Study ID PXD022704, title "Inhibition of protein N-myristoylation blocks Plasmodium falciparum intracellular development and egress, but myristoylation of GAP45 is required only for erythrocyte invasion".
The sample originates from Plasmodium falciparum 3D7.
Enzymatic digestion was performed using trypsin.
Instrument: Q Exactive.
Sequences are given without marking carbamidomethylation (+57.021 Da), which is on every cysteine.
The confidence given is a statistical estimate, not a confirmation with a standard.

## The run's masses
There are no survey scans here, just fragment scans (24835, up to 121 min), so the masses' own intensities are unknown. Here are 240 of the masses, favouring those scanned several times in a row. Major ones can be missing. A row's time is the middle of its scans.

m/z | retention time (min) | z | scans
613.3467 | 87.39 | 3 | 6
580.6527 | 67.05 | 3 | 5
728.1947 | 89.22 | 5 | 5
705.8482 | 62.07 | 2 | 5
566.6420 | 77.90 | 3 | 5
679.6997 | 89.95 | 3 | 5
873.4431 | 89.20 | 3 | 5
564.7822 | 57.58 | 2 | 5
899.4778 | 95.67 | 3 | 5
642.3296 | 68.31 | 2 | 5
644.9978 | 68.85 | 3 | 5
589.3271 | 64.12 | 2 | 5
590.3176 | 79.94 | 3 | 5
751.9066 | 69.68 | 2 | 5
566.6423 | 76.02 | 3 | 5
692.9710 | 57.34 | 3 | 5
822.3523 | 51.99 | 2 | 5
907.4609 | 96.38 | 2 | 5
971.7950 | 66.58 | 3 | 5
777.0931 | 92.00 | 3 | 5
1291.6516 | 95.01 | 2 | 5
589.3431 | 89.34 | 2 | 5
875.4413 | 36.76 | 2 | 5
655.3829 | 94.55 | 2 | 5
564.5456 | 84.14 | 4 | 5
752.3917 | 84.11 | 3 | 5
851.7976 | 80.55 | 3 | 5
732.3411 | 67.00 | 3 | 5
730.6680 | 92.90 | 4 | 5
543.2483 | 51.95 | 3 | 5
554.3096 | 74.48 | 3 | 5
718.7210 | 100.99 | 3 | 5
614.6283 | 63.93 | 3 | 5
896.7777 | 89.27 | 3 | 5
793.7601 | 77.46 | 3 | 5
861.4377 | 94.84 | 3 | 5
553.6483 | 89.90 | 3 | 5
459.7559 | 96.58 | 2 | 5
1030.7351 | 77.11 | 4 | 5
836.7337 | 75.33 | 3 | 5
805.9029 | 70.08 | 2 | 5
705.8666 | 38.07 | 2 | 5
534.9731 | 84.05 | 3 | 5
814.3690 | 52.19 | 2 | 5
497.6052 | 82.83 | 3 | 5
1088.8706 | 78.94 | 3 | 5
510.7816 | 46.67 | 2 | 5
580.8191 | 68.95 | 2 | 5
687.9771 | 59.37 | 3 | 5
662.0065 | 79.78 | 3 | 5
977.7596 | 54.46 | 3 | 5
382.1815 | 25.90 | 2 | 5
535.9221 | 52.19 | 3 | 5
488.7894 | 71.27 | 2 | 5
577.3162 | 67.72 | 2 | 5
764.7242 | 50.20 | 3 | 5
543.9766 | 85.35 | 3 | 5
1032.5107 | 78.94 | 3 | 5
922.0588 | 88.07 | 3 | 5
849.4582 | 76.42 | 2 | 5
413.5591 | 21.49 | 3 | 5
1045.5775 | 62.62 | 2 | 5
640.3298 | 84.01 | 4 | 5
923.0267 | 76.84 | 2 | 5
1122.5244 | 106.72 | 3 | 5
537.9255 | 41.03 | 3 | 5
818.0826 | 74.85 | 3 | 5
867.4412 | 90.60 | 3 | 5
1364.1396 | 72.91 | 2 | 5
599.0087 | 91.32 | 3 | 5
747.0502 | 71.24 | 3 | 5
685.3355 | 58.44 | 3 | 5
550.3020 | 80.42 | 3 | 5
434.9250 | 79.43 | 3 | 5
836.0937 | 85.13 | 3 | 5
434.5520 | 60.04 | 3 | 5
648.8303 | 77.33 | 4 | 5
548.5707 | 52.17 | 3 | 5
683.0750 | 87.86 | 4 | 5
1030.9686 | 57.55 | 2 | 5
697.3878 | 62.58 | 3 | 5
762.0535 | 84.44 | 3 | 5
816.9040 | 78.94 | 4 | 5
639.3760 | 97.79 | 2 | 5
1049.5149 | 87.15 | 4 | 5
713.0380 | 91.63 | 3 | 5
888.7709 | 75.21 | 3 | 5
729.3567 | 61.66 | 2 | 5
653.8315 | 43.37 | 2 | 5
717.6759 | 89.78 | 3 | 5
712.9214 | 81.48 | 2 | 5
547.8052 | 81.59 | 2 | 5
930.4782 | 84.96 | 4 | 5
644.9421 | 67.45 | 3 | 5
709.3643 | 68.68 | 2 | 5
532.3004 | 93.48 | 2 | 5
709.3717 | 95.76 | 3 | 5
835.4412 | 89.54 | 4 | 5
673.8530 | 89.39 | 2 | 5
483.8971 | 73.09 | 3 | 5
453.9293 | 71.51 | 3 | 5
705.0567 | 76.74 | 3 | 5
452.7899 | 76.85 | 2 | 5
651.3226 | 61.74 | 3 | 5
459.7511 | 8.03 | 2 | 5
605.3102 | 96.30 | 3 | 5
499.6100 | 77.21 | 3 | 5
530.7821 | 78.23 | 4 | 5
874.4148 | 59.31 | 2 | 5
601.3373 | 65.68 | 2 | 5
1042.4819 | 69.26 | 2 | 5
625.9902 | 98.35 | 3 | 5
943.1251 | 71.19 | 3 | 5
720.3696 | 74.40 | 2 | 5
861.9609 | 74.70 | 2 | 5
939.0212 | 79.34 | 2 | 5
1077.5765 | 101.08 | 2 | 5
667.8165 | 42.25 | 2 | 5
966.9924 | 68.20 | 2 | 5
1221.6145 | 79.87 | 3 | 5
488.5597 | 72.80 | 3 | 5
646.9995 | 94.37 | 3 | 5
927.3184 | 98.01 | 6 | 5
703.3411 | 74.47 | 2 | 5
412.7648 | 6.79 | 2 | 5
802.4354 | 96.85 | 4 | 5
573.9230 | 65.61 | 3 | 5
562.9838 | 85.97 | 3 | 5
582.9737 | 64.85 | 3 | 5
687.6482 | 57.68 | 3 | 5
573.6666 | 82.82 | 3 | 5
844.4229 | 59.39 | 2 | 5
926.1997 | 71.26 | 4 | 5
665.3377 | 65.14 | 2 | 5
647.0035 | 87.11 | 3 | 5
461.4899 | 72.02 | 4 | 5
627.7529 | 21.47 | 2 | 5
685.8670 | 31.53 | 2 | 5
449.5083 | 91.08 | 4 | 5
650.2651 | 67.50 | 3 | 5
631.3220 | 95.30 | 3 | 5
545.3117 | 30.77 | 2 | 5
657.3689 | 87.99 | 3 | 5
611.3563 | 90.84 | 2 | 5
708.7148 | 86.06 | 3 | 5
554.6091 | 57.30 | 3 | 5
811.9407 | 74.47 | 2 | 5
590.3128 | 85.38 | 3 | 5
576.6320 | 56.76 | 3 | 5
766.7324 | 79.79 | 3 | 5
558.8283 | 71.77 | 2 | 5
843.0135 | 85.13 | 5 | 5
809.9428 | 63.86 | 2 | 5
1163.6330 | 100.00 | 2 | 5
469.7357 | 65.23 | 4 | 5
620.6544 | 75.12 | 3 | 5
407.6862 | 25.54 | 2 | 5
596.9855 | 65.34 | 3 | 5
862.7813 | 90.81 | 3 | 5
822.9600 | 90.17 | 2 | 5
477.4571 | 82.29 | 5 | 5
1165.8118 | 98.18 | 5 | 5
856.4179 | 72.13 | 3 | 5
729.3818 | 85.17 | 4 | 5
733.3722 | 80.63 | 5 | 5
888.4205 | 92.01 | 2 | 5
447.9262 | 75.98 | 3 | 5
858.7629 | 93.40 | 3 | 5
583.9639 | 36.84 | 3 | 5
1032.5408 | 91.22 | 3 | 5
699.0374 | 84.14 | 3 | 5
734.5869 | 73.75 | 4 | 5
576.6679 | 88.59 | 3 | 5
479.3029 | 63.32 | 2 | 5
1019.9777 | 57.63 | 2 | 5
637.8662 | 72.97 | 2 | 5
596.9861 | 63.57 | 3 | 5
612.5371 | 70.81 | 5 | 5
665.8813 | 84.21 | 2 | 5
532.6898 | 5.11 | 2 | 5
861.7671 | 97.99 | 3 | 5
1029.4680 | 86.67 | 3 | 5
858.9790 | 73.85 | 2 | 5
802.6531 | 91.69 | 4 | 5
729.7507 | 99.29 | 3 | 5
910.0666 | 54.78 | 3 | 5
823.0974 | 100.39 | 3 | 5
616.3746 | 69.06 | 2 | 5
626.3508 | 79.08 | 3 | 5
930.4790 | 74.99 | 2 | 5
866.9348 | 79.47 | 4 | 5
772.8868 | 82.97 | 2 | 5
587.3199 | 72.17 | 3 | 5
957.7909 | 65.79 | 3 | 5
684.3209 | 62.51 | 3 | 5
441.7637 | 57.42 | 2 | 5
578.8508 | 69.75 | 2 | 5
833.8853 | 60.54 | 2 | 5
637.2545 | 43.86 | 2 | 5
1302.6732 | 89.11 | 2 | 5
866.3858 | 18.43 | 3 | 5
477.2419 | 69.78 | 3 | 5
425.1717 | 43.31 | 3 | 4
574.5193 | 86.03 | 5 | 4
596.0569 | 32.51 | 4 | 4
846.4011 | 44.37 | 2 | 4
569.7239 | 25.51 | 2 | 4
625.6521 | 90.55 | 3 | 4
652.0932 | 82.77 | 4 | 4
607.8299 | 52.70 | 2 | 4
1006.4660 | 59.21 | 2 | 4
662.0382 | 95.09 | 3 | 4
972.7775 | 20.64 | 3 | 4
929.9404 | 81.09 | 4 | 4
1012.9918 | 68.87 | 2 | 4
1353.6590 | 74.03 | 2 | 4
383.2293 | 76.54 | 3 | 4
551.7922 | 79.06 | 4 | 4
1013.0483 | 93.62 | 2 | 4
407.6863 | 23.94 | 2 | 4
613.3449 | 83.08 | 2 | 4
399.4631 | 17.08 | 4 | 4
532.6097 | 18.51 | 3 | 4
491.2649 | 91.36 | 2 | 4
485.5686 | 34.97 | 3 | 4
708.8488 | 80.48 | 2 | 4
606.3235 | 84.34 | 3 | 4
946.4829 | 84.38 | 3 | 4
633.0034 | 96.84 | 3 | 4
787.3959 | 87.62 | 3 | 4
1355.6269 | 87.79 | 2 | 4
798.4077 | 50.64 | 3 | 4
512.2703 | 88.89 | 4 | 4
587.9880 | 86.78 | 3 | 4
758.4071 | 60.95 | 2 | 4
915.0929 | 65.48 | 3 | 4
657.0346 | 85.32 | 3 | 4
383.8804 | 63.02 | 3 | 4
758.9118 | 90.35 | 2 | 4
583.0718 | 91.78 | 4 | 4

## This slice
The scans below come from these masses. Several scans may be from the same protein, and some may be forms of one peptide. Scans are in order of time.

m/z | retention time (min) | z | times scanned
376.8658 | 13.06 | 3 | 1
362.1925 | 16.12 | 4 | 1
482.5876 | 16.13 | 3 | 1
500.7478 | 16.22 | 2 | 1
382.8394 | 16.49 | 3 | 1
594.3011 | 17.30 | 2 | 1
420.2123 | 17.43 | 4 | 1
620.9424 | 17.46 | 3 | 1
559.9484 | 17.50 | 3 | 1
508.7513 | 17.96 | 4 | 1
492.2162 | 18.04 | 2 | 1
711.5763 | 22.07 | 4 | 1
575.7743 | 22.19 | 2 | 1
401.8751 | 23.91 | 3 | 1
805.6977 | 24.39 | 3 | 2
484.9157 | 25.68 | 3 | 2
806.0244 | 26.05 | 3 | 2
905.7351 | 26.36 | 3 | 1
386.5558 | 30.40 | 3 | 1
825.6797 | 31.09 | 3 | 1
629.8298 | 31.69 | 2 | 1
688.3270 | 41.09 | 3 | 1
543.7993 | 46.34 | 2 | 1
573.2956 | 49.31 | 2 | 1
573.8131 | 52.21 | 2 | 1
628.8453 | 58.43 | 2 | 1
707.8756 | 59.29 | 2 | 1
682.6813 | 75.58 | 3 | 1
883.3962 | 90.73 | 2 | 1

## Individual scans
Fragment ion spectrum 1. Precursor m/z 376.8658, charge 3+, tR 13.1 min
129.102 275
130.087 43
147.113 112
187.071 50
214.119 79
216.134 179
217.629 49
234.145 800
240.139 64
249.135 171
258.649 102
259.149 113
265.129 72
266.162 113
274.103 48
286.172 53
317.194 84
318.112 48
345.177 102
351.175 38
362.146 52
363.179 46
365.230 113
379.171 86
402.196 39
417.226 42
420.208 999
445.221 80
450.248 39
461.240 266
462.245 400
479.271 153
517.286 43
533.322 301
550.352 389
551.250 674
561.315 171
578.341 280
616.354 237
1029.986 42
Peptide call: KHVNVMGESK, 99%
From: Mature parasite-infected erythrocyte surface antigen (PF3D7_0500800, Q8I492)
Marked peaks:
147.113 → y1
234.145 → y2
420.208 → y4
551.250 → y5
266.162 → b2
365.230 → b3
479.271 → b4
240.139 → b4²⁺
578.341 → b5
129.102 → y1-H2O
130.087 → y1-NH3
216.134 → y2-H2O
345.177 → y3-H2O
402.196 → y4-H2O
249.135 → b2-NH3
462.245 → b4-NH3
561.315 → b5-NH3
187.071 → internal GE
214.119 → internal VN
274.103 → internal GES
318.112 → internal MGE
351.175 → internal HVN
450.248 → internal HVNV

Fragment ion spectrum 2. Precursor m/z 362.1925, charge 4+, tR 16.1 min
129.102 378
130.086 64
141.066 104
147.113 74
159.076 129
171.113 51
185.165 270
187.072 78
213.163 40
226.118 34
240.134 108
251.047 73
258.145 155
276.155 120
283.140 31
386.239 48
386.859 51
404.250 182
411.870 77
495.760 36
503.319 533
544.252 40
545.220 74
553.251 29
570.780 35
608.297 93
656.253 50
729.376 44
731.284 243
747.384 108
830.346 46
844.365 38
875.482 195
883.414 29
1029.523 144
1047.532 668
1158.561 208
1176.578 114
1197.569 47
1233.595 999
Peptide call: VLGEGDKEDVKEK, 99%
From: Mature parasite-infected erythrocyte surface antigen (PF3D7_0500800, Q8I492)
Marked peaks:
147.113 → y1
276.155 → y2
404.250 → y3
503.319 → y4
747.384 → y6
875.482 → y7
495.760 → y8²⁺
1047.532 → y9
1176.578 → y10
1233.595 → y11
411.870 → y11³⁺
213.163 → b2
129.102 → y1-H2O
130.086 → y1-NH3
258.145 → y2-H2O
386.239 → y3-H2O
729.376 → y6-H2O
1029.523 → y9-H2O
1158.561 → y10-H2O
608.297 → y11-H2O²⁺
185.165 → a2
159.076 → internal GE-CO
171.113 → internal LG
187.072 → internal GE

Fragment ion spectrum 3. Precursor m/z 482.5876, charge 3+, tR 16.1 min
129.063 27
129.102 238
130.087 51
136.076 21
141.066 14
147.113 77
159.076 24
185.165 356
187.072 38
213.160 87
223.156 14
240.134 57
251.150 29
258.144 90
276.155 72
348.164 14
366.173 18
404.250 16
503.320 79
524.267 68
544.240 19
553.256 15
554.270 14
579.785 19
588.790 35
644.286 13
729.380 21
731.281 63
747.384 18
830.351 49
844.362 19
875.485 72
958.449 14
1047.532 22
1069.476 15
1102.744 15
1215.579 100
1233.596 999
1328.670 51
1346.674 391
The same neutral mass as scan 2, in a different charge state and at about the same time. Shared peaks include that scan's y1, y2, y3, y4, y6, y7, y9 and y11.
Peptide call: VLGEGDKEDVKEK, 99%
From: Mature parasite-infected erythrocyte surface antigen (PF3D7_0500800, Q8I492)
Marked peaks:
147.113 → y1
276.155 → y2
404.250 → y3
503.320 → y4
747.384 → y6
875.485 → y7
1047.532 → y9
524.267 → y9²⁺
588.790 → y10²⁺
1233.596 → y11
1346.674 → y12
213.160 → b2
129.102 → y1-H2O
130.087 → y1-NH3
258.144 → y2-H2O
729.380 → y6-H2O
579.785 → y10-H2O²⁺
1215.579 → y11-H2O
1328.670 → y12-H2O
553.256 → b6-H2O
185.165 → a2
159.076 → internal GE-CO
187.072 → internal GE

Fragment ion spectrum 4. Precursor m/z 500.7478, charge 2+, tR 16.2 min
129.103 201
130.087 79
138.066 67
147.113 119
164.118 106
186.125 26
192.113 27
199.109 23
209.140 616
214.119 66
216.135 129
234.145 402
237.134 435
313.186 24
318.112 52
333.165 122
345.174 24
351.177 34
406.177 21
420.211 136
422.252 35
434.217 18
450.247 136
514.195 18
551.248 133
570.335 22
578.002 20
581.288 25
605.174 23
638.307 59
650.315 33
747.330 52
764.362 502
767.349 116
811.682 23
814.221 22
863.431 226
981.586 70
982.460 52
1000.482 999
Against scan 1, the neutral mass is about 128.09 Da lighter. Shared peaks include that scan's y1, y2, y4 and y5. Moved by the same mass: that scan's b3 to 237.134 (b2 here), b4 to 351.177 (b3 here), b5 to 450.247 (b4 here).
Peptide call: HVNVMGESK, 99%
From: Mature parasite-infected erythrocyte surface antigen (PF3D7_0500800, Q8I492)
Marked peaks:
147.113 → y1
234.145 → y2
420.211 → y4
551.248 → y5
650.315 → y6
764.362 → y7
863.431 → y8
237.134 → b2
351.177 → b3
450.247 → b4
581.288 → b5
638.307 → b6
767.349 → b7
129.103 → y1-H2O
130.087 → y1-NH3
216.135 → y2-H2O
345.174 → y3-H2O
747.330 → y7-NH3
333.165 → b3-H2O
209.140 → a2
422.252 → a4
186.125 → internal VN-CO
214.119 → internal VN
313.186 → internal VNV
318.112 → internal MGE

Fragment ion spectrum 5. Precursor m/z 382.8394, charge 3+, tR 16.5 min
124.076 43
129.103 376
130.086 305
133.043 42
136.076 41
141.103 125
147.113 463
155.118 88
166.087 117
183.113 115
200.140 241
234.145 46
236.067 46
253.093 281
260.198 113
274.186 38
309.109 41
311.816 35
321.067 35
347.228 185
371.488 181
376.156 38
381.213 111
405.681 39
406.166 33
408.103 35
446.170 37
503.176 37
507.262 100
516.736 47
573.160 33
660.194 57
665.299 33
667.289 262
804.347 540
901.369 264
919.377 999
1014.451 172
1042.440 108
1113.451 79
Peptide call: NLDHCCSIK, 99%
From: MerC domain-containing protein, putative (PF3D7_0523900, C0H4G1)
Marked peaks:
147.113 → y1
260.198 → y2
347.228 → y3
507.262 → y4
667.289 → y5
804.347 → y6
919.377 → y7
516.736 → y8²⁺
129.103 → y1-H2O
130.086 → y1-NH3
901.369 → y7-H2O
1014.451 → y8-H2O
200.140 → a2
253.093 → internal DH
321.067 → internal CC
408.103 → internal CCS
133.043 → immonium C(cam)

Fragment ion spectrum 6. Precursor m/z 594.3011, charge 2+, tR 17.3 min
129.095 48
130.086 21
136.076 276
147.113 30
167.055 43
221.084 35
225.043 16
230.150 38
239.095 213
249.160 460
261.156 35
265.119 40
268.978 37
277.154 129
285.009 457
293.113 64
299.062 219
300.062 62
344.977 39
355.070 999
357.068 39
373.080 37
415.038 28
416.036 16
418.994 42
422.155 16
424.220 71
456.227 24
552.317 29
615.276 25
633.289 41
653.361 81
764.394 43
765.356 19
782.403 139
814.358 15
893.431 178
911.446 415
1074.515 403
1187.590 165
Peptide call: IYEETKYNK, 99%
From: Mature parasite-infected erythrocyte surface antigen (PF3D7_0500800, Q8I492)
Marked peaks:
147.113 → y1
261.156 → y2
424.220 → y3
552.317 → y4
653.361 → y5
782.403 → y6
911.446 → y7
456.227 → y7²⁺
1074.515 → y8
277.154 → b2
130.086 → y1-NH3
893.431 → y7-H2O
249.160 → a2
1187.590 → parent
230.150 → internal TK
265.119 → internal YE-CO
293.113 → internal YE
422.155 → internal YEE
136.076 → immonium Y

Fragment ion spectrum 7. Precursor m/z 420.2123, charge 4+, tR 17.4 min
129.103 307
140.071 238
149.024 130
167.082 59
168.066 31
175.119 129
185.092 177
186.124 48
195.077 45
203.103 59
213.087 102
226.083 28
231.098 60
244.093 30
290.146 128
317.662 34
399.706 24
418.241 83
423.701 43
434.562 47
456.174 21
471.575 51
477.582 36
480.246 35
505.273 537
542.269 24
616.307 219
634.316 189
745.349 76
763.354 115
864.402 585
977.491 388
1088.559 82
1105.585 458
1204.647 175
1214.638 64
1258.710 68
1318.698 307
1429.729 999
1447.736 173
Peptide call: ETENVKITEESKDR, 99%
From: Mature parasite-infected erythrocyte surface antigen (PF3D7_0500800, Q8I492)
Marked peaks:
175.119 → y1
290.146 → y2
418.241 → y3
505.273 → y4
634.316 → y5
317.662 → y5²⁺
763.354 → y6
864.402 → y7
977.491 → y8
1105.585 → y9
1204.647 → y10
1318.698 → y11
1447.736 → y12
231.098 → b2
616.307 → y5-H2O
745.349 → y6-H2O
423.701 → y7-H2O²⁺
480.246 → y8-H2O²⁺
1088.559 → y9-NH3
1429.729 → y12-H2O
213.087 → b2-H2O
456.174 → b4-H2O
203.103 → a2
226.083 → internal EN-H2O
244.093 → internal EN

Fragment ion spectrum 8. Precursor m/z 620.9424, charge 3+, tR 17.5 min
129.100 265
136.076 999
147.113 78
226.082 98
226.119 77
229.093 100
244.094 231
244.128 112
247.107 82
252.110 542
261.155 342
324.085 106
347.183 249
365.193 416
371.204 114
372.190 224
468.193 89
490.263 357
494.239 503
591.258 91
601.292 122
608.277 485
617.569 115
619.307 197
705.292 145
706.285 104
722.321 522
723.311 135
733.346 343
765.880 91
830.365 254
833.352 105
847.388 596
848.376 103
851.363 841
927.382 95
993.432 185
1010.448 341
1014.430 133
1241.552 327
Peptide call: HNLENNEYNNETQNK, 99%
From: N-acetyltransferase, GNAT family, putative (PF3D7_1437000, Q8IL96)
Marked peaks:
147.113 → y1
261.155 → y2
490.263 → y4
619.307 → y5
733.346 → y6
847.388 → y7
1010.448 → y8
252.110 → b2
365.193 → b3
494.239 → b4
608.277 → b5
722.321 → b6
851.363 → b7
1014.430 → b8
244.128 → y2-NH3
371.204 → y3-H2O
372.190 → y3-NH3
601.292 → y5-H2O
830.365 → y7-NH3
993.432 → y8-NH3
347.183 → b3-H2O
591.258 → b5-NH3
705.292 → b6-NH3
833.352 → b7-H2O
226.082 → internal EN-H2O
229.093 → internal NN
244.094 → internal EN
136.076 → immonium Y

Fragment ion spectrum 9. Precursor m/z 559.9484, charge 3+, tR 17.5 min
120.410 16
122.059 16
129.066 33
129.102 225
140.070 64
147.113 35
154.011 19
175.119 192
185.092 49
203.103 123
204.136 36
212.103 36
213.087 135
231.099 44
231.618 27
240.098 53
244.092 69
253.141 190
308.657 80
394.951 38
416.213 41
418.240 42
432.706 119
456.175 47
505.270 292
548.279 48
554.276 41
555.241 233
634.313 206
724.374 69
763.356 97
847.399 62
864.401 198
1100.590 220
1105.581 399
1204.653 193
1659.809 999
The same neutral mass as scan 7, at another charge and at about the same time. Recurring here: scan 7's y1, y3, y4, y5, y6, y7, y9 and y10.
Peptide call: ETENVKITEESKDR, 99%
From: Mature parasite-infected erythrocyte surface antigen (PF3D7_0500800, Q8I492)
Marked peaks:
175.119 → y1
418.240 → y3
505.270 → y4
253.141 → y4²⁺
634.313 → y5
763.356 → y6
864.401 → y7
432.706 → y7²⁺
1105.581 → y9
1204.653 → y10
724.374 → y12²⁺
231.099 → b2
308.657 → y5-H2O²⁺
213.087 → b2-H2O
456.175 → b4-H2O
555.241 → b5-H2O
203.103 → a2
554.276 → parent-NH3³⁺
244.092 → internal EN

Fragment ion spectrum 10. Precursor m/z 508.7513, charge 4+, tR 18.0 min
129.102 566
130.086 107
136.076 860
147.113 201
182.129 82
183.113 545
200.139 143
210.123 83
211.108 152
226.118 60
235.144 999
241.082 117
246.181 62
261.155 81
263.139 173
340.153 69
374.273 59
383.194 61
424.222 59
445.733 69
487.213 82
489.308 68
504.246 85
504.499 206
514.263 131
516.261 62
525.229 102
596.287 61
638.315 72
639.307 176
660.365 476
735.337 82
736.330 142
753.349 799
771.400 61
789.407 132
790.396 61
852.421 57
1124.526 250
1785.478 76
Peptide call: QVEEGIKENDTEGNDKVK, 99%
From: Mature parasite-infected erythrocyte surface antigen (PF3D7_0500800, Q8I492)
Marked peaks:
147.113 → y1
246.181 → y2
374.273 → y3
489.308 → y4
660.365 → y6
789.407 → y7
445.733 → y8²⁺
516.261 → y14³⁺
514.263 → b9²⁺
129.102 → y1-H2O
130.086 → y1-NH3
771.400 → y7-H2O
210.123 → b2-H2O
211.108 → b2-NH3
340.153 → b3-NH3
525.229 → b5-H2O
638.315 → b6-H2O
639.307 → b6-NH3
1124.526 → b10-H2O
200.139 → a2
504.246 → parent-H2O⁴⁺
504.499 → parent-NH3⁴⁺
487.213 → internal KEND

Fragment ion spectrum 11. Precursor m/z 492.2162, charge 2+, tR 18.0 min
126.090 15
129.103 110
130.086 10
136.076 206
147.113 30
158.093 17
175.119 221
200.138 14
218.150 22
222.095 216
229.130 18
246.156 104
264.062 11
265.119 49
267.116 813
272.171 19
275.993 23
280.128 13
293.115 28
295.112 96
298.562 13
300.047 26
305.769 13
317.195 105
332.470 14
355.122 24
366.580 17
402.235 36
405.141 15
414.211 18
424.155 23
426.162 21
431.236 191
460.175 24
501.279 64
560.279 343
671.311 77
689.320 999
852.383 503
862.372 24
Peptide call: MYEENAAR, 99%
From: Mature parasite-infected erythrocyte surface antigen (PF3D7_0500800, Q8I492)
Marked peaks:
175.119 → y1
246.156 → y2
317.195 → y3
431.236 → y4
560.279 → y5
689.320 → y6
852.383 → y7
295.112 → b2
424.155 → b3
158.093 → y1-NH3
229.130 → y2-NH3
414.211 → y4-NH3
671.311 → y6-H2O
267.116 → a2
265.119 → internal YE-CO
293.115 → internal YE
136.076 → immonium Y

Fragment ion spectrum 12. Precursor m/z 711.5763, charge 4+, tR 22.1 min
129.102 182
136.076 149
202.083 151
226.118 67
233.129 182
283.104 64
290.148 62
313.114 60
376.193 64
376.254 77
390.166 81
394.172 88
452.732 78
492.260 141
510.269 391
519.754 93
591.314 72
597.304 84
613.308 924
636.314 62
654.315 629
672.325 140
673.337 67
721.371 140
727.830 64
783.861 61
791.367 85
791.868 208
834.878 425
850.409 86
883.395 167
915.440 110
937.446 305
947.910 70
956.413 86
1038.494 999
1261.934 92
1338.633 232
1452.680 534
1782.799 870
Peptide call: EGNKVSGPYENSENSNVTSESEETKK, 90%
From: Mature parasite-infected erythrocyte surface antigen (PF3D7_0500800, Q8I492)
Marked peaks:
376.254 → y3
721.371 → y6
850.409 → y7
937.446 → y8
1038.494 → y9
519.754 → y9²⁺
1338.633 → y12
1452.680 → y13
791.367 → y14²⁺
834.878 → y15²⁺
1782.799 → y16
956.413 → y17²⁺
672.325 → b7
129.102 → y1-H2O
883.395 → y16-NH3²⁺
947.910 → y17-NH3²⁺
283.104 → b3-H2O
510.269 → b5-H2O
597.304 → b6-H2O
654.315 → b7-H2O
376.193 → b8-H2O²⁺
202.083 → internal NS
390.166 → internal PYE
136.076 → immonium Y

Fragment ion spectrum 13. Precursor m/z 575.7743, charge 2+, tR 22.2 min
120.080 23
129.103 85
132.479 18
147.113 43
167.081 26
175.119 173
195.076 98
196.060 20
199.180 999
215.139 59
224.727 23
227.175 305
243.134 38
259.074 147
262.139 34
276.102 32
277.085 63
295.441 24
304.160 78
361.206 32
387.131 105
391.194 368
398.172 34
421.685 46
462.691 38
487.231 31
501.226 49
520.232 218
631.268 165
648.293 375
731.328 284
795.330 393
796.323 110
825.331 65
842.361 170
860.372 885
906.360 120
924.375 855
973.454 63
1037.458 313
Peptide call: LLEM[+15.9949]QESER, 99%
From: Mature parasite-infected erythrocyte surface antigen (PF3D7_0500800, Q8I492)
Marked peaks:
175.119 → y1
304.160 → y2
391.194 → y3
520.232 → y4
648.293 → y5
795.330 → y6
398.172 → y6²⁺
924.375 → y7
462.691 → y7²⁺
1037.458 → y8
227.175 → b2
631.268 → y5-NH3
731.328 → y6-CH4SO
860.372 → y7-CH4SO
906.360 → y7-H2O
973.454 → y8-CH4SO
199.180 → a2
215.139 → internal LE-CO
243.134 → internal LE
259.074 → internal EM[+15.9949]-H2O
276.102 → internal M[+15.9949]Q
277.085 → internal EM[+15.9949]

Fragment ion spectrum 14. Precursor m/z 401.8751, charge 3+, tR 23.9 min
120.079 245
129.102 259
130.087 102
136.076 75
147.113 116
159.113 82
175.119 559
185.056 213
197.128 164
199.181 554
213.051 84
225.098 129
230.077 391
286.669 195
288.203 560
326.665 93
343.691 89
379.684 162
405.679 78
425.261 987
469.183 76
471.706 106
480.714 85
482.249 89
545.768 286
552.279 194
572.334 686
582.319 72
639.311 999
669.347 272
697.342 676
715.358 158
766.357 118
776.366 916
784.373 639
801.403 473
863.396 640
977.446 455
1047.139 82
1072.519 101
Peptide call: LLNSHSETFR, 99%
From: Cytoadherence linked asexual protein 8 (PF3D7_0831600, A0A143ZVM1)
Marked peaks:
175.119 → y1
552.279 → y4
639.311 → y5
776.366 → y6
863.396 → y7
977.446 → y8
545.768 → y9²⁺
379.684 → y6-H2O²⁺
480.714 → y8-NH3²⁺
1072.519 → y9-H2O
199.181 → a2
225.098 → internal SH
120.079 → immonium F

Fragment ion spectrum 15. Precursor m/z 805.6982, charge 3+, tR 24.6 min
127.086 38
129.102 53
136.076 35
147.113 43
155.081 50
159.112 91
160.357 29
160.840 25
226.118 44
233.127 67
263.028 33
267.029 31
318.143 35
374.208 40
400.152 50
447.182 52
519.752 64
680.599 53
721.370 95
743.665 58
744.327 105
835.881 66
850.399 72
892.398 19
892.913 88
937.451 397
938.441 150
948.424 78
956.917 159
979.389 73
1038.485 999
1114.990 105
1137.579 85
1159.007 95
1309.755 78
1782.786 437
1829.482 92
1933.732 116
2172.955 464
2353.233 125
Compared with scan 12, the neutral mass is about 428.20 Da lighter. The peaks in common include that scan's y6, y7, y8, y9, y9²⁺ and y16.
Peptide call: VSGPYENSENSNVTSESEETKK, 90%
From: Mature parasite-infected erythrocyte surface antigen (PF3D7_0500800, Q8I492)
Marked peaks:
147.113 → y1
721.370 → y6
850.399 → y7
937.451 → y8
1038.485 → y9
519.752 → y9²⁺
1137.579 → y10
1782.786 → y16
1114.990 → y20²⁺
743.665 → y20³⁺
129.102 → y1-H2O
226.118 → b3-H2O
159.112 → a2
127.086 → internal GP-CO
155.081 → internal GP
318.143 → internal GPY
136.076 → immonium Y

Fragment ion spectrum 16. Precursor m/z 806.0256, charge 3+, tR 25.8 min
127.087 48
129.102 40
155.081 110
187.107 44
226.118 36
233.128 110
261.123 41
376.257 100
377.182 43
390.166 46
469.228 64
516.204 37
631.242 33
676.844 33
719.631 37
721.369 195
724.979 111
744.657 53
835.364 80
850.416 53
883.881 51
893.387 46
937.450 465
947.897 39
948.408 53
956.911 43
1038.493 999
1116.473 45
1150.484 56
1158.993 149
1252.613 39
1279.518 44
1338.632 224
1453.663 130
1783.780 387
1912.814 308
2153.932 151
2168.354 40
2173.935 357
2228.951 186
Against scan 15, this peptide measures about 0.98 Da heavier. Recurring here: scan 15's y6, y7, y8 and y9. Shifted by that mass: scan 15's y16 to 1783.780.
Peptide call: VSGPYENSEN[+0.9840]SNVTSESEETKK, 95%
From: Mature parasite-infected erythrocyte surface antigen (PF3D7_0500800, Q8I492)
Marked peaks:
376.257 → y3
721.369 → y6
850.416 → y7
937.450 → y8
469.228 → y8²⁺
1038.493 → y9
1338.632 → y12
1453.663 → y13
835.364 → y15²⁺
1783.780 → y16
1912.814 → y17
956.911 → y17²⁺
724.979 → y19³⁺
1158.993 → y21²⁺
187.107 → b2
1279.518 → b12
129.102 → y1-H2O
883.881 → y16-NH3²⁺
947.897 → y17-H2O²⁺
948.408 → y17-NH3²⁺
1150.484 → y21-NH3²⁺
226.118 → b3-H2O
127.087 → internal GP-CO
155.081 → internal GP
233.128 → internal PY-CO
261.123 → internal PY
390.166 → internal PYE

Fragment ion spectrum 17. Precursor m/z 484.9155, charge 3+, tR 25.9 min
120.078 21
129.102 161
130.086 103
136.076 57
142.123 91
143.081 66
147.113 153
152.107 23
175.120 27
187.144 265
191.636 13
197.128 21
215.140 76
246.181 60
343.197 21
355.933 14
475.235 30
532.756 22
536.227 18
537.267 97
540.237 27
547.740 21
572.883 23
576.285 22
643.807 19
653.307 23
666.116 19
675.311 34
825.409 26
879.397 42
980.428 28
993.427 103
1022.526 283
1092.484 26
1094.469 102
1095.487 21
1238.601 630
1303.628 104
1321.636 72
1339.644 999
Peptide call: ITSEFRETENVK, 98%
From: Mature parasite-infected erythrocyte surface antigen (PF3D7_0500800, Q8I492)
Marked peaks:
147.113 → y1
246.181 → y2
1022.526 → y8
576.285 → y9²⁺
1238.601 → y10
1339.644 → y11
215.140 → b2
129.102 → y1-H2O
130.086 → y1-NH3
343.197 → y3-NH3
1321.636 → y11-H2O
197.128 → b2-H2O
187.144 → a2

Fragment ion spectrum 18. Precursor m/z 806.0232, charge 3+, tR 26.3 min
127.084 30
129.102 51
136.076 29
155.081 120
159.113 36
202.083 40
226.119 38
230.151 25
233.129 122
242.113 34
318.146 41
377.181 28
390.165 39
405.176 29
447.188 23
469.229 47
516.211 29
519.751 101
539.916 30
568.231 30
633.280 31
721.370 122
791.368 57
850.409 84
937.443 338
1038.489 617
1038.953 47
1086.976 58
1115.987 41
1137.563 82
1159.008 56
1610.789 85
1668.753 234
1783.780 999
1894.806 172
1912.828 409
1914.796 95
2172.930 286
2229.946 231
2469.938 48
Same precursor as scan 16 and at about the same time. A modification may sit on another residue here, which would move the fragments between the two sites. The peaks in common include that scan's y6, y7, y8, y8²⁺, y9, y16, y17 and y21²⁺.
Peptide call: VSGPYEN[+0.9840]SENSNVTSESEETKK, 95%
From: Mature parasite-infected erythrocyte surface antigen (PF3D7_0500800, Q8I492)
Marked peaks:
721.370 → y6
850.409 → y7
937.443 → y8
469.229 → y8²⁺
1038.489 → y9
519.751 → y9²⁺
1137.563 → y10
791.368 → y14²⁺
1668.753 → y15
1783.780 → y16
1912.828 → y17
2172.930 → y19
1086.976 → y19²⁺
2229.946 → y20
1159.008 → y21²⁺
633.280 → b6
129.102 → y1-H2O
1894.806 → y17-H2O
226.119 → b3-H2O
159.113 → a2
155.081 → internal GP
202.083 → internal NS
230.151 → internal TK
242.113 → internal SGP
318.146 → internal GPY
390.165 → internal PYE
405.176 → internal SGPY
447.188 → internal GPYE
136.076 → immonium Y

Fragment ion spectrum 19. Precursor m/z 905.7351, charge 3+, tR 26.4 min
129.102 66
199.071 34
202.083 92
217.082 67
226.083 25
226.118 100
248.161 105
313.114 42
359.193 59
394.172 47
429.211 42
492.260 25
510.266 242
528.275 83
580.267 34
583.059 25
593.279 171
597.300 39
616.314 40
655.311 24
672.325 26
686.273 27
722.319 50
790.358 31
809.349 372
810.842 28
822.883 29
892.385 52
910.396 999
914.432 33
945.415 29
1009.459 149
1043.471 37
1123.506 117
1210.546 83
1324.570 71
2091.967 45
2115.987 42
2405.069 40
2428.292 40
Compared with scan 12, the neutral mass is about 128.09 Da lighter. Recurring here: scan 12's b7. Shifted by that mass: scan 12's y3 to 248.161 (y2 here), y6 to 593.279 (y5 here), y7 to 722.319 (y6 here), y8 to 809.349 (y7 here), y9 to 910.396 (y8 here).
Peptide call: EGNKVSGPYENSENSNVTSESEETK, 99%
From: Mature parasite-infected erythrocyte surface antigen (PF3D7_0500800, Q8I492)
Marked peaks:
248.161 → y2
593.279 → y5
722.319 → y6
809.349 → y7
910.396 → y8
1009.459 → y9
1123.506 → y10
1210.546 → y11
1324.570 → y12
892.385 → y16²⁺
429.211 → b4
528.275 → b5
672.325 → b7
129.102 → y1-H2O
359.193 → y3-H2O
510.266 → b5-H2O
597.300 → b6-H2O
655.311 → b7-NH3
914.432 → b9-H2O
1043.471 → b10-H2O
945.415 → b18-NH3²⁺
199.071 → internal SE-H2O
202.083 → internal NS
217.082 → internal SE

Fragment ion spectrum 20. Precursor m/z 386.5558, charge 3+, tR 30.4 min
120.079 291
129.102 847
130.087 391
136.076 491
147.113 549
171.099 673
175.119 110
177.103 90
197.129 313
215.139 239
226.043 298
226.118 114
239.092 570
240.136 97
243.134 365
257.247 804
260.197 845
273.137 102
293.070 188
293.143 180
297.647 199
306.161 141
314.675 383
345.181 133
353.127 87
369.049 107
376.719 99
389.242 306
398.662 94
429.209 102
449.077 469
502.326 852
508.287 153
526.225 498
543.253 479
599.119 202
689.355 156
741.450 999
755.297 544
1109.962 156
Peptide call: GNKENILEIK, 99%
From: Mature parasite-infected erythrocyte surface antigen (PF3D7_0500800, Q8I492)
Marked peaks:
147.113 → y1
260.197 → y2
389.242 → y3
502.326 → y4
429.209 → b4
543.253 → b5
129.102 → y1-H2O
130.087 → y1-NH3
526.225 → b5-NH3

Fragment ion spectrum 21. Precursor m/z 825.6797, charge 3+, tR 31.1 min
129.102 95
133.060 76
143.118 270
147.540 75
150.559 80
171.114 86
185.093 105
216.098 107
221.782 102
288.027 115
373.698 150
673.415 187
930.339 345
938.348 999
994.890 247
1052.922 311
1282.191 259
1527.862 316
Peptide call: GLTTNINDDNDNLHECNCNNK, 60%
From: Golgi protein 2 (PF3D7_1123500, Q8IIC8), if the peptide is right
Marked peaks:
938.348 → y7
994.890 → y16²⁺
171.114 → b2
129.102 → y1-H2O
143.118 → a2
216.098 → internal TN

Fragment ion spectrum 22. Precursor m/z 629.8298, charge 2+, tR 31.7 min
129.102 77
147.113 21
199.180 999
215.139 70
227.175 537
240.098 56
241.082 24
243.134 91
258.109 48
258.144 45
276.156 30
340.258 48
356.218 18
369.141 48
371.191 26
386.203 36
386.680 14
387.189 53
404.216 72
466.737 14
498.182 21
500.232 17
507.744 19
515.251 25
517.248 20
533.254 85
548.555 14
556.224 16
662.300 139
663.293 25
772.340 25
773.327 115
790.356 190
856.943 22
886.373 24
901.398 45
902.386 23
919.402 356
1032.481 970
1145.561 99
Peptide call: IILEQEEQEK, 99%
From: N-acetyltransferase, GNAT family, putative (PF3D7_1437000, Q8IL96)
Marked peaks:
147.113 → y1
276.156 → y2
404.216 → y3
533.254 → y4
662.300 → y5
790.356 → y6
919.402 → y7
1032.481 → y8
1145.561 → y9
227.175 → b2
340.258 → b3
129.102 → y1-H2O
258.144 → y2-H2O
386.203 → y3-H2O
387.189 → y3-NH3
515.251 → y4-H2O
772.340 → y6-H2O
773.327 → y6-NH3
386.680 → y6-H2O²⁺
901.398 → y7-H2O
902.386 → y7-NH3
507.744 → y8-H2O²⁺
199.180 → a2
215.139 → internal LE-CO
240.098 → internal EQ-H2O
243.134 → internal LE
258.109 → internal EQ
356.218 → internal ILE
371.191 → internal LEQ
500.232 → internal LEQE

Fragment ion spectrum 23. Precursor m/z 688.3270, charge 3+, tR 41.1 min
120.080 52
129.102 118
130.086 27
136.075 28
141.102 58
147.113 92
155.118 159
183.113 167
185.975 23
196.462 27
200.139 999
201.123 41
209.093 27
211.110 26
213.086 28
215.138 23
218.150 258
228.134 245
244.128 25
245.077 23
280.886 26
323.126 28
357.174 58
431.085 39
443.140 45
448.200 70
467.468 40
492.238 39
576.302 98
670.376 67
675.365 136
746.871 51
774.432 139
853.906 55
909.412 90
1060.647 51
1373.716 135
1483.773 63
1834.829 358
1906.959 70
Peptide call: NIETDDEEETLVVKDDAK, 90%
From: Mature parasite-infected erythrocyte surface antigen (PF3D7_0500800, Q8I492)
Marked peaks:
147.113 → y1
218.150 → y2
448.200 → y4
576.302 → y5
675.365 → y6
774.432 → y7
853.906 → y15²⁺
228.134 → b2
357.174 → b3
129.102 → y1-H2O
130.086 → y1-NH3
201.123 → y2-NH3
909.412 → y16-H2O²⁺
211.110 → b2-NH3
200.139 → a2
215.138 → internal TL
244.128 → internal KD
245.077 → internal DE

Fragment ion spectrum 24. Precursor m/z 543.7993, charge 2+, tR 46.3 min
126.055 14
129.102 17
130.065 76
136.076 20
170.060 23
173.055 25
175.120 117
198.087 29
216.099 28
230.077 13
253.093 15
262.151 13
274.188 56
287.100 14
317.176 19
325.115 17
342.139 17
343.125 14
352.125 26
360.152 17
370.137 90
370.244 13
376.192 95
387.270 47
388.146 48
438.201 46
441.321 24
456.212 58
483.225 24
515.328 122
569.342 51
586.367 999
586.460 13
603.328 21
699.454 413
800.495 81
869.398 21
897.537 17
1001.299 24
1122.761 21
Peptide call: GDNTIAQLVR, 99%
From: N-acetyltransferase, GNAT family, putative (PF3D7_1437000, Q8IL96)
Marked peaks:
175.120 → y1
274.188 → y2
387.270 → y3
515.328 → y4
586.367 → y5
699.454 → y6
800.495 → y7
173.055 → b2
287.100 → b3
388.146 → b4
370.244 → y3-NH3
569.342 → y5-NH3
370.137 → b4-H2O
483.225 → b5-H2O
360.152 → a4
198.087 → internal NT-H2O
216.099 → internal NT
230.077 → internal DN

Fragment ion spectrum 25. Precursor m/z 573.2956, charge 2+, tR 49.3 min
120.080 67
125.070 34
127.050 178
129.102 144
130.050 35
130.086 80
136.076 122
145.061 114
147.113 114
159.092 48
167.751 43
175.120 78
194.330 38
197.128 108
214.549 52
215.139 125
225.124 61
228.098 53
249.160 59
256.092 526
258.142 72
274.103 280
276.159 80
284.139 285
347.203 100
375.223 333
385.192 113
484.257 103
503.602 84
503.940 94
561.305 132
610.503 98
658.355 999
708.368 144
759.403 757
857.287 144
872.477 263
Peptide call: GSELTPWVEK, 99%
From: Replication factor C subunit 3, putative (PF3D7_1463200, Q8IKK4)
Marked peaks:
147.113 → y1
276.159 → y2
375.223 → y3
561.305 → y4
658.355 → y5
759.403 → y6
145.061 → b2
274.103 → b3
129.102 → y1-H2O
130.086 → y1-NH3
258.142 → y2-H2O
127.050 → b2-H2O
256.092 → b3-H2O
197.128 → internal LT-H2O
215.139 → internal LT
284.139 → internal PW
484.257 → internal TPWV
159.092 → immonium W

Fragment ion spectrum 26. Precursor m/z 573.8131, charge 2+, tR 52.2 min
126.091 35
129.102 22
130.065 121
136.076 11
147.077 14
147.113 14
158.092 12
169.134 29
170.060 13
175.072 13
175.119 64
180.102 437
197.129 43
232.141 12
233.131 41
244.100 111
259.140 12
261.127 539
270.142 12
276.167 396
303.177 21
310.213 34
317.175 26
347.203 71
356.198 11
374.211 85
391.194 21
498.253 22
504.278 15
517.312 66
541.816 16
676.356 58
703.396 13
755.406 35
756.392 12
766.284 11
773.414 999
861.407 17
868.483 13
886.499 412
Peptide call: IM[+15.9949]LPTAIDTR, 99%
From: 40S ribosomal protein S3 (PF3D7_1465900, Q8IKH8)
Marked peaks:
175.119 → y1
276.167 → y2
391.194 → y3
504.278 → y4
676.356 → y6
773.414 → y7
886.499 → y8
261.127 → b2
374.211 → b3
158.092 → y1-NH3
259.140 → y2-NH3
755.406 → y7-H2O
756.392 → y7-NH3
868.483 → y8-H2O
197.129 → b2-CH4SO
310.213 → b3-CH4SO
356.198 → b3-H2O
233.131 → a2
541.816 → parent-CH4SO²⁺
498.253 → internal PTAID

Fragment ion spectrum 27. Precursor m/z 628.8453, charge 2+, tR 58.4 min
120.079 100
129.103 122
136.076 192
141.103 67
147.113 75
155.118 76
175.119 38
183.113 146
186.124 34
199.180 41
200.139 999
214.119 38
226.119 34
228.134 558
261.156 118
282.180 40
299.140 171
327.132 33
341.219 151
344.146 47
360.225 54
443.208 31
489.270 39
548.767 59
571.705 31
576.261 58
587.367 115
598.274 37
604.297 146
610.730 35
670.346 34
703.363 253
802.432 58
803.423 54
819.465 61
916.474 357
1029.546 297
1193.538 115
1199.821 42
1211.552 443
Peptide call: NILNVVDEVNK, 99%
From: Cytoadherence linked asexual protein 8 (PF3D7_0831600, A0A143ZVM1)
Marked peaks:
147.113 → y1
261.156 → y2
360.225 → y3
489.270 → y4
604.297 → y5
703.363 → y6
802.432 → y7
916.474 → y8
228.134 → b2
341.219 → b3
129.103 → y1-H2O
200.139 → a2
186.124 → internal NV-CO
214.119 → internal NV
344.146 → internal VDE

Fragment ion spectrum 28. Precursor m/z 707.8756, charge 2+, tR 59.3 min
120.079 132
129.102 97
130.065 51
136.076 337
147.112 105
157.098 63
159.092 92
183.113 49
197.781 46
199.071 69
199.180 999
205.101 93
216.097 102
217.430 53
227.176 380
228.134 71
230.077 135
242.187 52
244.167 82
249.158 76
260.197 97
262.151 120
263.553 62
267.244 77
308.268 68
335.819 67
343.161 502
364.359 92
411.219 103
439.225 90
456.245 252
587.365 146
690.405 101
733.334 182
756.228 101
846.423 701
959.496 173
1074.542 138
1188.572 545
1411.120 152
Peptide call: ILNDIINEDDIK, 99%
From: Golgi protein 2 (PF3D7_1123500, Q8IIC8)
Marked peaks:
147.112 → y1
260.197 → y2
733.334 → y6
846.423 → y7
959.496 → y8
1074.542 → y9
1188.572 → y10
227.176 → b2
456.245 → b4
129.102 → y1-H2O
242.187 → y2-H2O
439.225 → b4-NH3
199.180 → a2
228.134 → internal LN
230.077 → internal ND
343.161 → internal LND

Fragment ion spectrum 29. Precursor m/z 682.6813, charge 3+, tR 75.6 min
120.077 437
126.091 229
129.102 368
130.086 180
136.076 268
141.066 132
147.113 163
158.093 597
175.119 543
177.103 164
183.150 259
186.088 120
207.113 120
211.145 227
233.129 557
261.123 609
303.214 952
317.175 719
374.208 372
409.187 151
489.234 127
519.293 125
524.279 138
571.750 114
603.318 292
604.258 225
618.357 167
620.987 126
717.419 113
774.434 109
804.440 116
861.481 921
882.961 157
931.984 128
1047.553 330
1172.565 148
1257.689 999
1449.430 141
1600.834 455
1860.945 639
Peptide call: NAPYIDDPLWGSVVTDKR, 99%
From: Mature parasite-infected erythrocyte surface antigen (PF3D7_0500800, Q8I492)
Marked peaks:
175.119 → y1
303.214 → y2
519.293 → y4
618.357 → y5
717.419 → y6
861.481 → y8
1047.553 → y9
524.279 → y9²⁺
1257.689 → y11
1600.834 → y14
1860.945 → y16
620.987 → y16³⁺
186.088 → b2
158.093 → a2
183.150 → internal PL-CO
211.145 → internal PL
233.129 → internal PY-CO
261.123 → internal PY
374.208 → internal PYI
489.234 → internal PYID
604.258 → internal PYIDD
136.076 → immonium Y

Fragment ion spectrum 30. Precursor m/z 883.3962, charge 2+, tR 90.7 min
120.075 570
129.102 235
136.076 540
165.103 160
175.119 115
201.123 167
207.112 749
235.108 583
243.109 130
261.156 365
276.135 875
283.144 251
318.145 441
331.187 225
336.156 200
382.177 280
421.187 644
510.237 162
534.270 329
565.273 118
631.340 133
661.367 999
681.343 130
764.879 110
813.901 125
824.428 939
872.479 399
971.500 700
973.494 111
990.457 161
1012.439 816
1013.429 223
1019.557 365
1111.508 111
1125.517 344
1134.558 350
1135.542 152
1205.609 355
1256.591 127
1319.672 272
Peptide call: SFFQMLGCNFLCNK, 99%
From: Mature parasite-infected erythrocyte surface antigen (PF3D7_0500800, Q8I492)
Marked peaks:
261.156 → y2
421.187 → y3
534.270 → y4
681.343 → y5
1012.439 → y8
1125.517 → y9
235.108 → b2
382.177 → b3
510.237 → b4
129.102 → y1-H2O
207.112 → a2

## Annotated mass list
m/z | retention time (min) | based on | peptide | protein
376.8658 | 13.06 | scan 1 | KHVNVMGESK | Mature parasite-infected erythrocyte surface antigen (Q8I492)
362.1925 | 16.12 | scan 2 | VLGEGDKEDVKEK | Mature parasite-infected erythrocyte surface antigen (Q8I492)
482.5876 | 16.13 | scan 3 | VLGEGDKEDVKEK | Mature parasite-infected erythrocyte surface antigen (Q8I492)
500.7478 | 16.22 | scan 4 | HVNVMGESK | Mature parasite-infected erythrocyte surface antigen (Q8I492)
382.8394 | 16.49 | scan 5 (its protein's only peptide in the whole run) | NLDHCCSIK | MerC domain-containing protein, putative (C0H4G1) (rests on one peptide)
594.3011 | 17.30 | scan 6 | IYEETKYNK | Mature parasite-infected erythrocyte surface antigen (Q8I492)
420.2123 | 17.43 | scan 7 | ETENVKITEESKDR | Mature parasite-infected erythrocyte surface antigen (Q8I492)
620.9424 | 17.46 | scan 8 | HNLENNEYNNETQNK | N-acetyltransferase, GNAT family, putative (Q8IL96)
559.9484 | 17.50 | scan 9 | ETENVKITEESKDR | Mature parasite-infected erythrocyte surface antigen (Q8I492)
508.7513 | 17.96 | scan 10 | QVEEGIKENDTEGNDKVK | Mature parasite-infected erythrocyte surface antigen (Q8I492)
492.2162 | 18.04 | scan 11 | MYEENAAR | Mature parasite-infected erythrocyte surface antigen (Q8I492)
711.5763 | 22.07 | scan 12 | EGNKVSGPYENSENSNVTSESEETKK | Mature parasite-infected erythrocyte surface antigen (Q8I492)
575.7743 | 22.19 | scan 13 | LLEM[+15.9949]QESER | Mature parasite-infected erythrocyte surface antigen (Q8I492)
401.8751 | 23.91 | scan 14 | LLNSHSETFR | Cytoadherence linked asexual protein 8 (A0A143ZVM1)
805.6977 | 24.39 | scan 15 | VSGPYENSENSNVTSESEETKK | Mature parasite-infected erythrocyte surface antigen (Q8I492)
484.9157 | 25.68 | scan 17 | ITSEFRETENVK | Mature parasite-infected erythrocyte surface antigen (Q8I492)
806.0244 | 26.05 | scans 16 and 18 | VSGPYENSEN[+0.9840]SNVTSESEETKK | Mature parasite-infected erythrocyte surface antigen (Q8I492)
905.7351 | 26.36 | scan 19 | EGNKVSGPYENSENSNVTSESEETK | Mature parasite-infected erythrocyte surface antigen (Q8I492)
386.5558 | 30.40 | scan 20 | GNKENILEIK | Mature parasite-infected erythrocyte surface antigen (Q8I492)
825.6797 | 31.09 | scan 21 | GLTTNINDDNDNLHECNCNNK (uncertain) | Golgi protein 2 (Q8IIC8), if the peptide is right
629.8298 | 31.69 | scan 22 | IILEQEEQEK | N-acetyltransferase, GNAT family, putative (Q8IL96)
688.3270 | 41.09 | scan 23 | NIETDDEEETLVVKDDAK | Mature parasite-infected erythrocyte surface antigen (Q8I492)
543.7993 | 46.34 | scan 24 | GDNTIAQLVR | N-acetyltransferase, GNAT family, putative (Q8IL96)
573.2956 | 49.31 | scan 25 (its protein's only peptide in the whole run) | GSELTPWVEK | Replication factor C subunit 3, putative (Q8IKK4) (rests on one peptide)
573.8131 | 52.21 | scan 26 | IM[+15.9949]LPTAIDTR | 40S ribosomal protein S3 (Q8IKH8)
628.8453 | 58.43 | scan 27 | NILNVVDEVNK | Cytoadherence linked asexual protein 8 (A0A143ZVM1)
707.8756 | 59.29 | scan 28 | ILNDIINEDDIK | Golgi protein 2 (Q8IIC8)
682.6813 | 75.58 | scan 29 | NAPYIDDPLWGSVVTDKR | Mature parasite-infected erythrocyte surface antigen (Q8I492)
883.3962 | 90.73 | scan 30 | SFFQMLGCNFLCNK | Mature parasite-infected erythrocyte surface antigen (Q8I492)

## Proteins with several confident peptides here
- Scans 1, 2, 3, 4, 6, 7, 9, 10, 11, 12, 13, 15, 16, 17, 18, 19, 20, 23, 29 and 30: 16 peptides of Mature parasite-infected erythrocyte surface antigen (PF3D7_0500800, Q8I492). These scans cover residues 110-127, 136-144, 199-208, 308-362, 431-462, 504-516, 635-652, 755-764 and 1398-1405 of its 1434 residues.
- Scans 8, 22 and 24: 3 peptides of N-acetyltransferase, GNAT family, putative (PF3D7_1437000, Q8IL96). These scans cover residues 160-169, 197-211 and 439-448 of its 544 residues.
- Scans 14 and 27: 2 peptides of Cytoadherence linked asexual protein 8 (PF3D7_0831600, A0A143ZVM1). These scans cover residues 196-216 of its 1394 residues.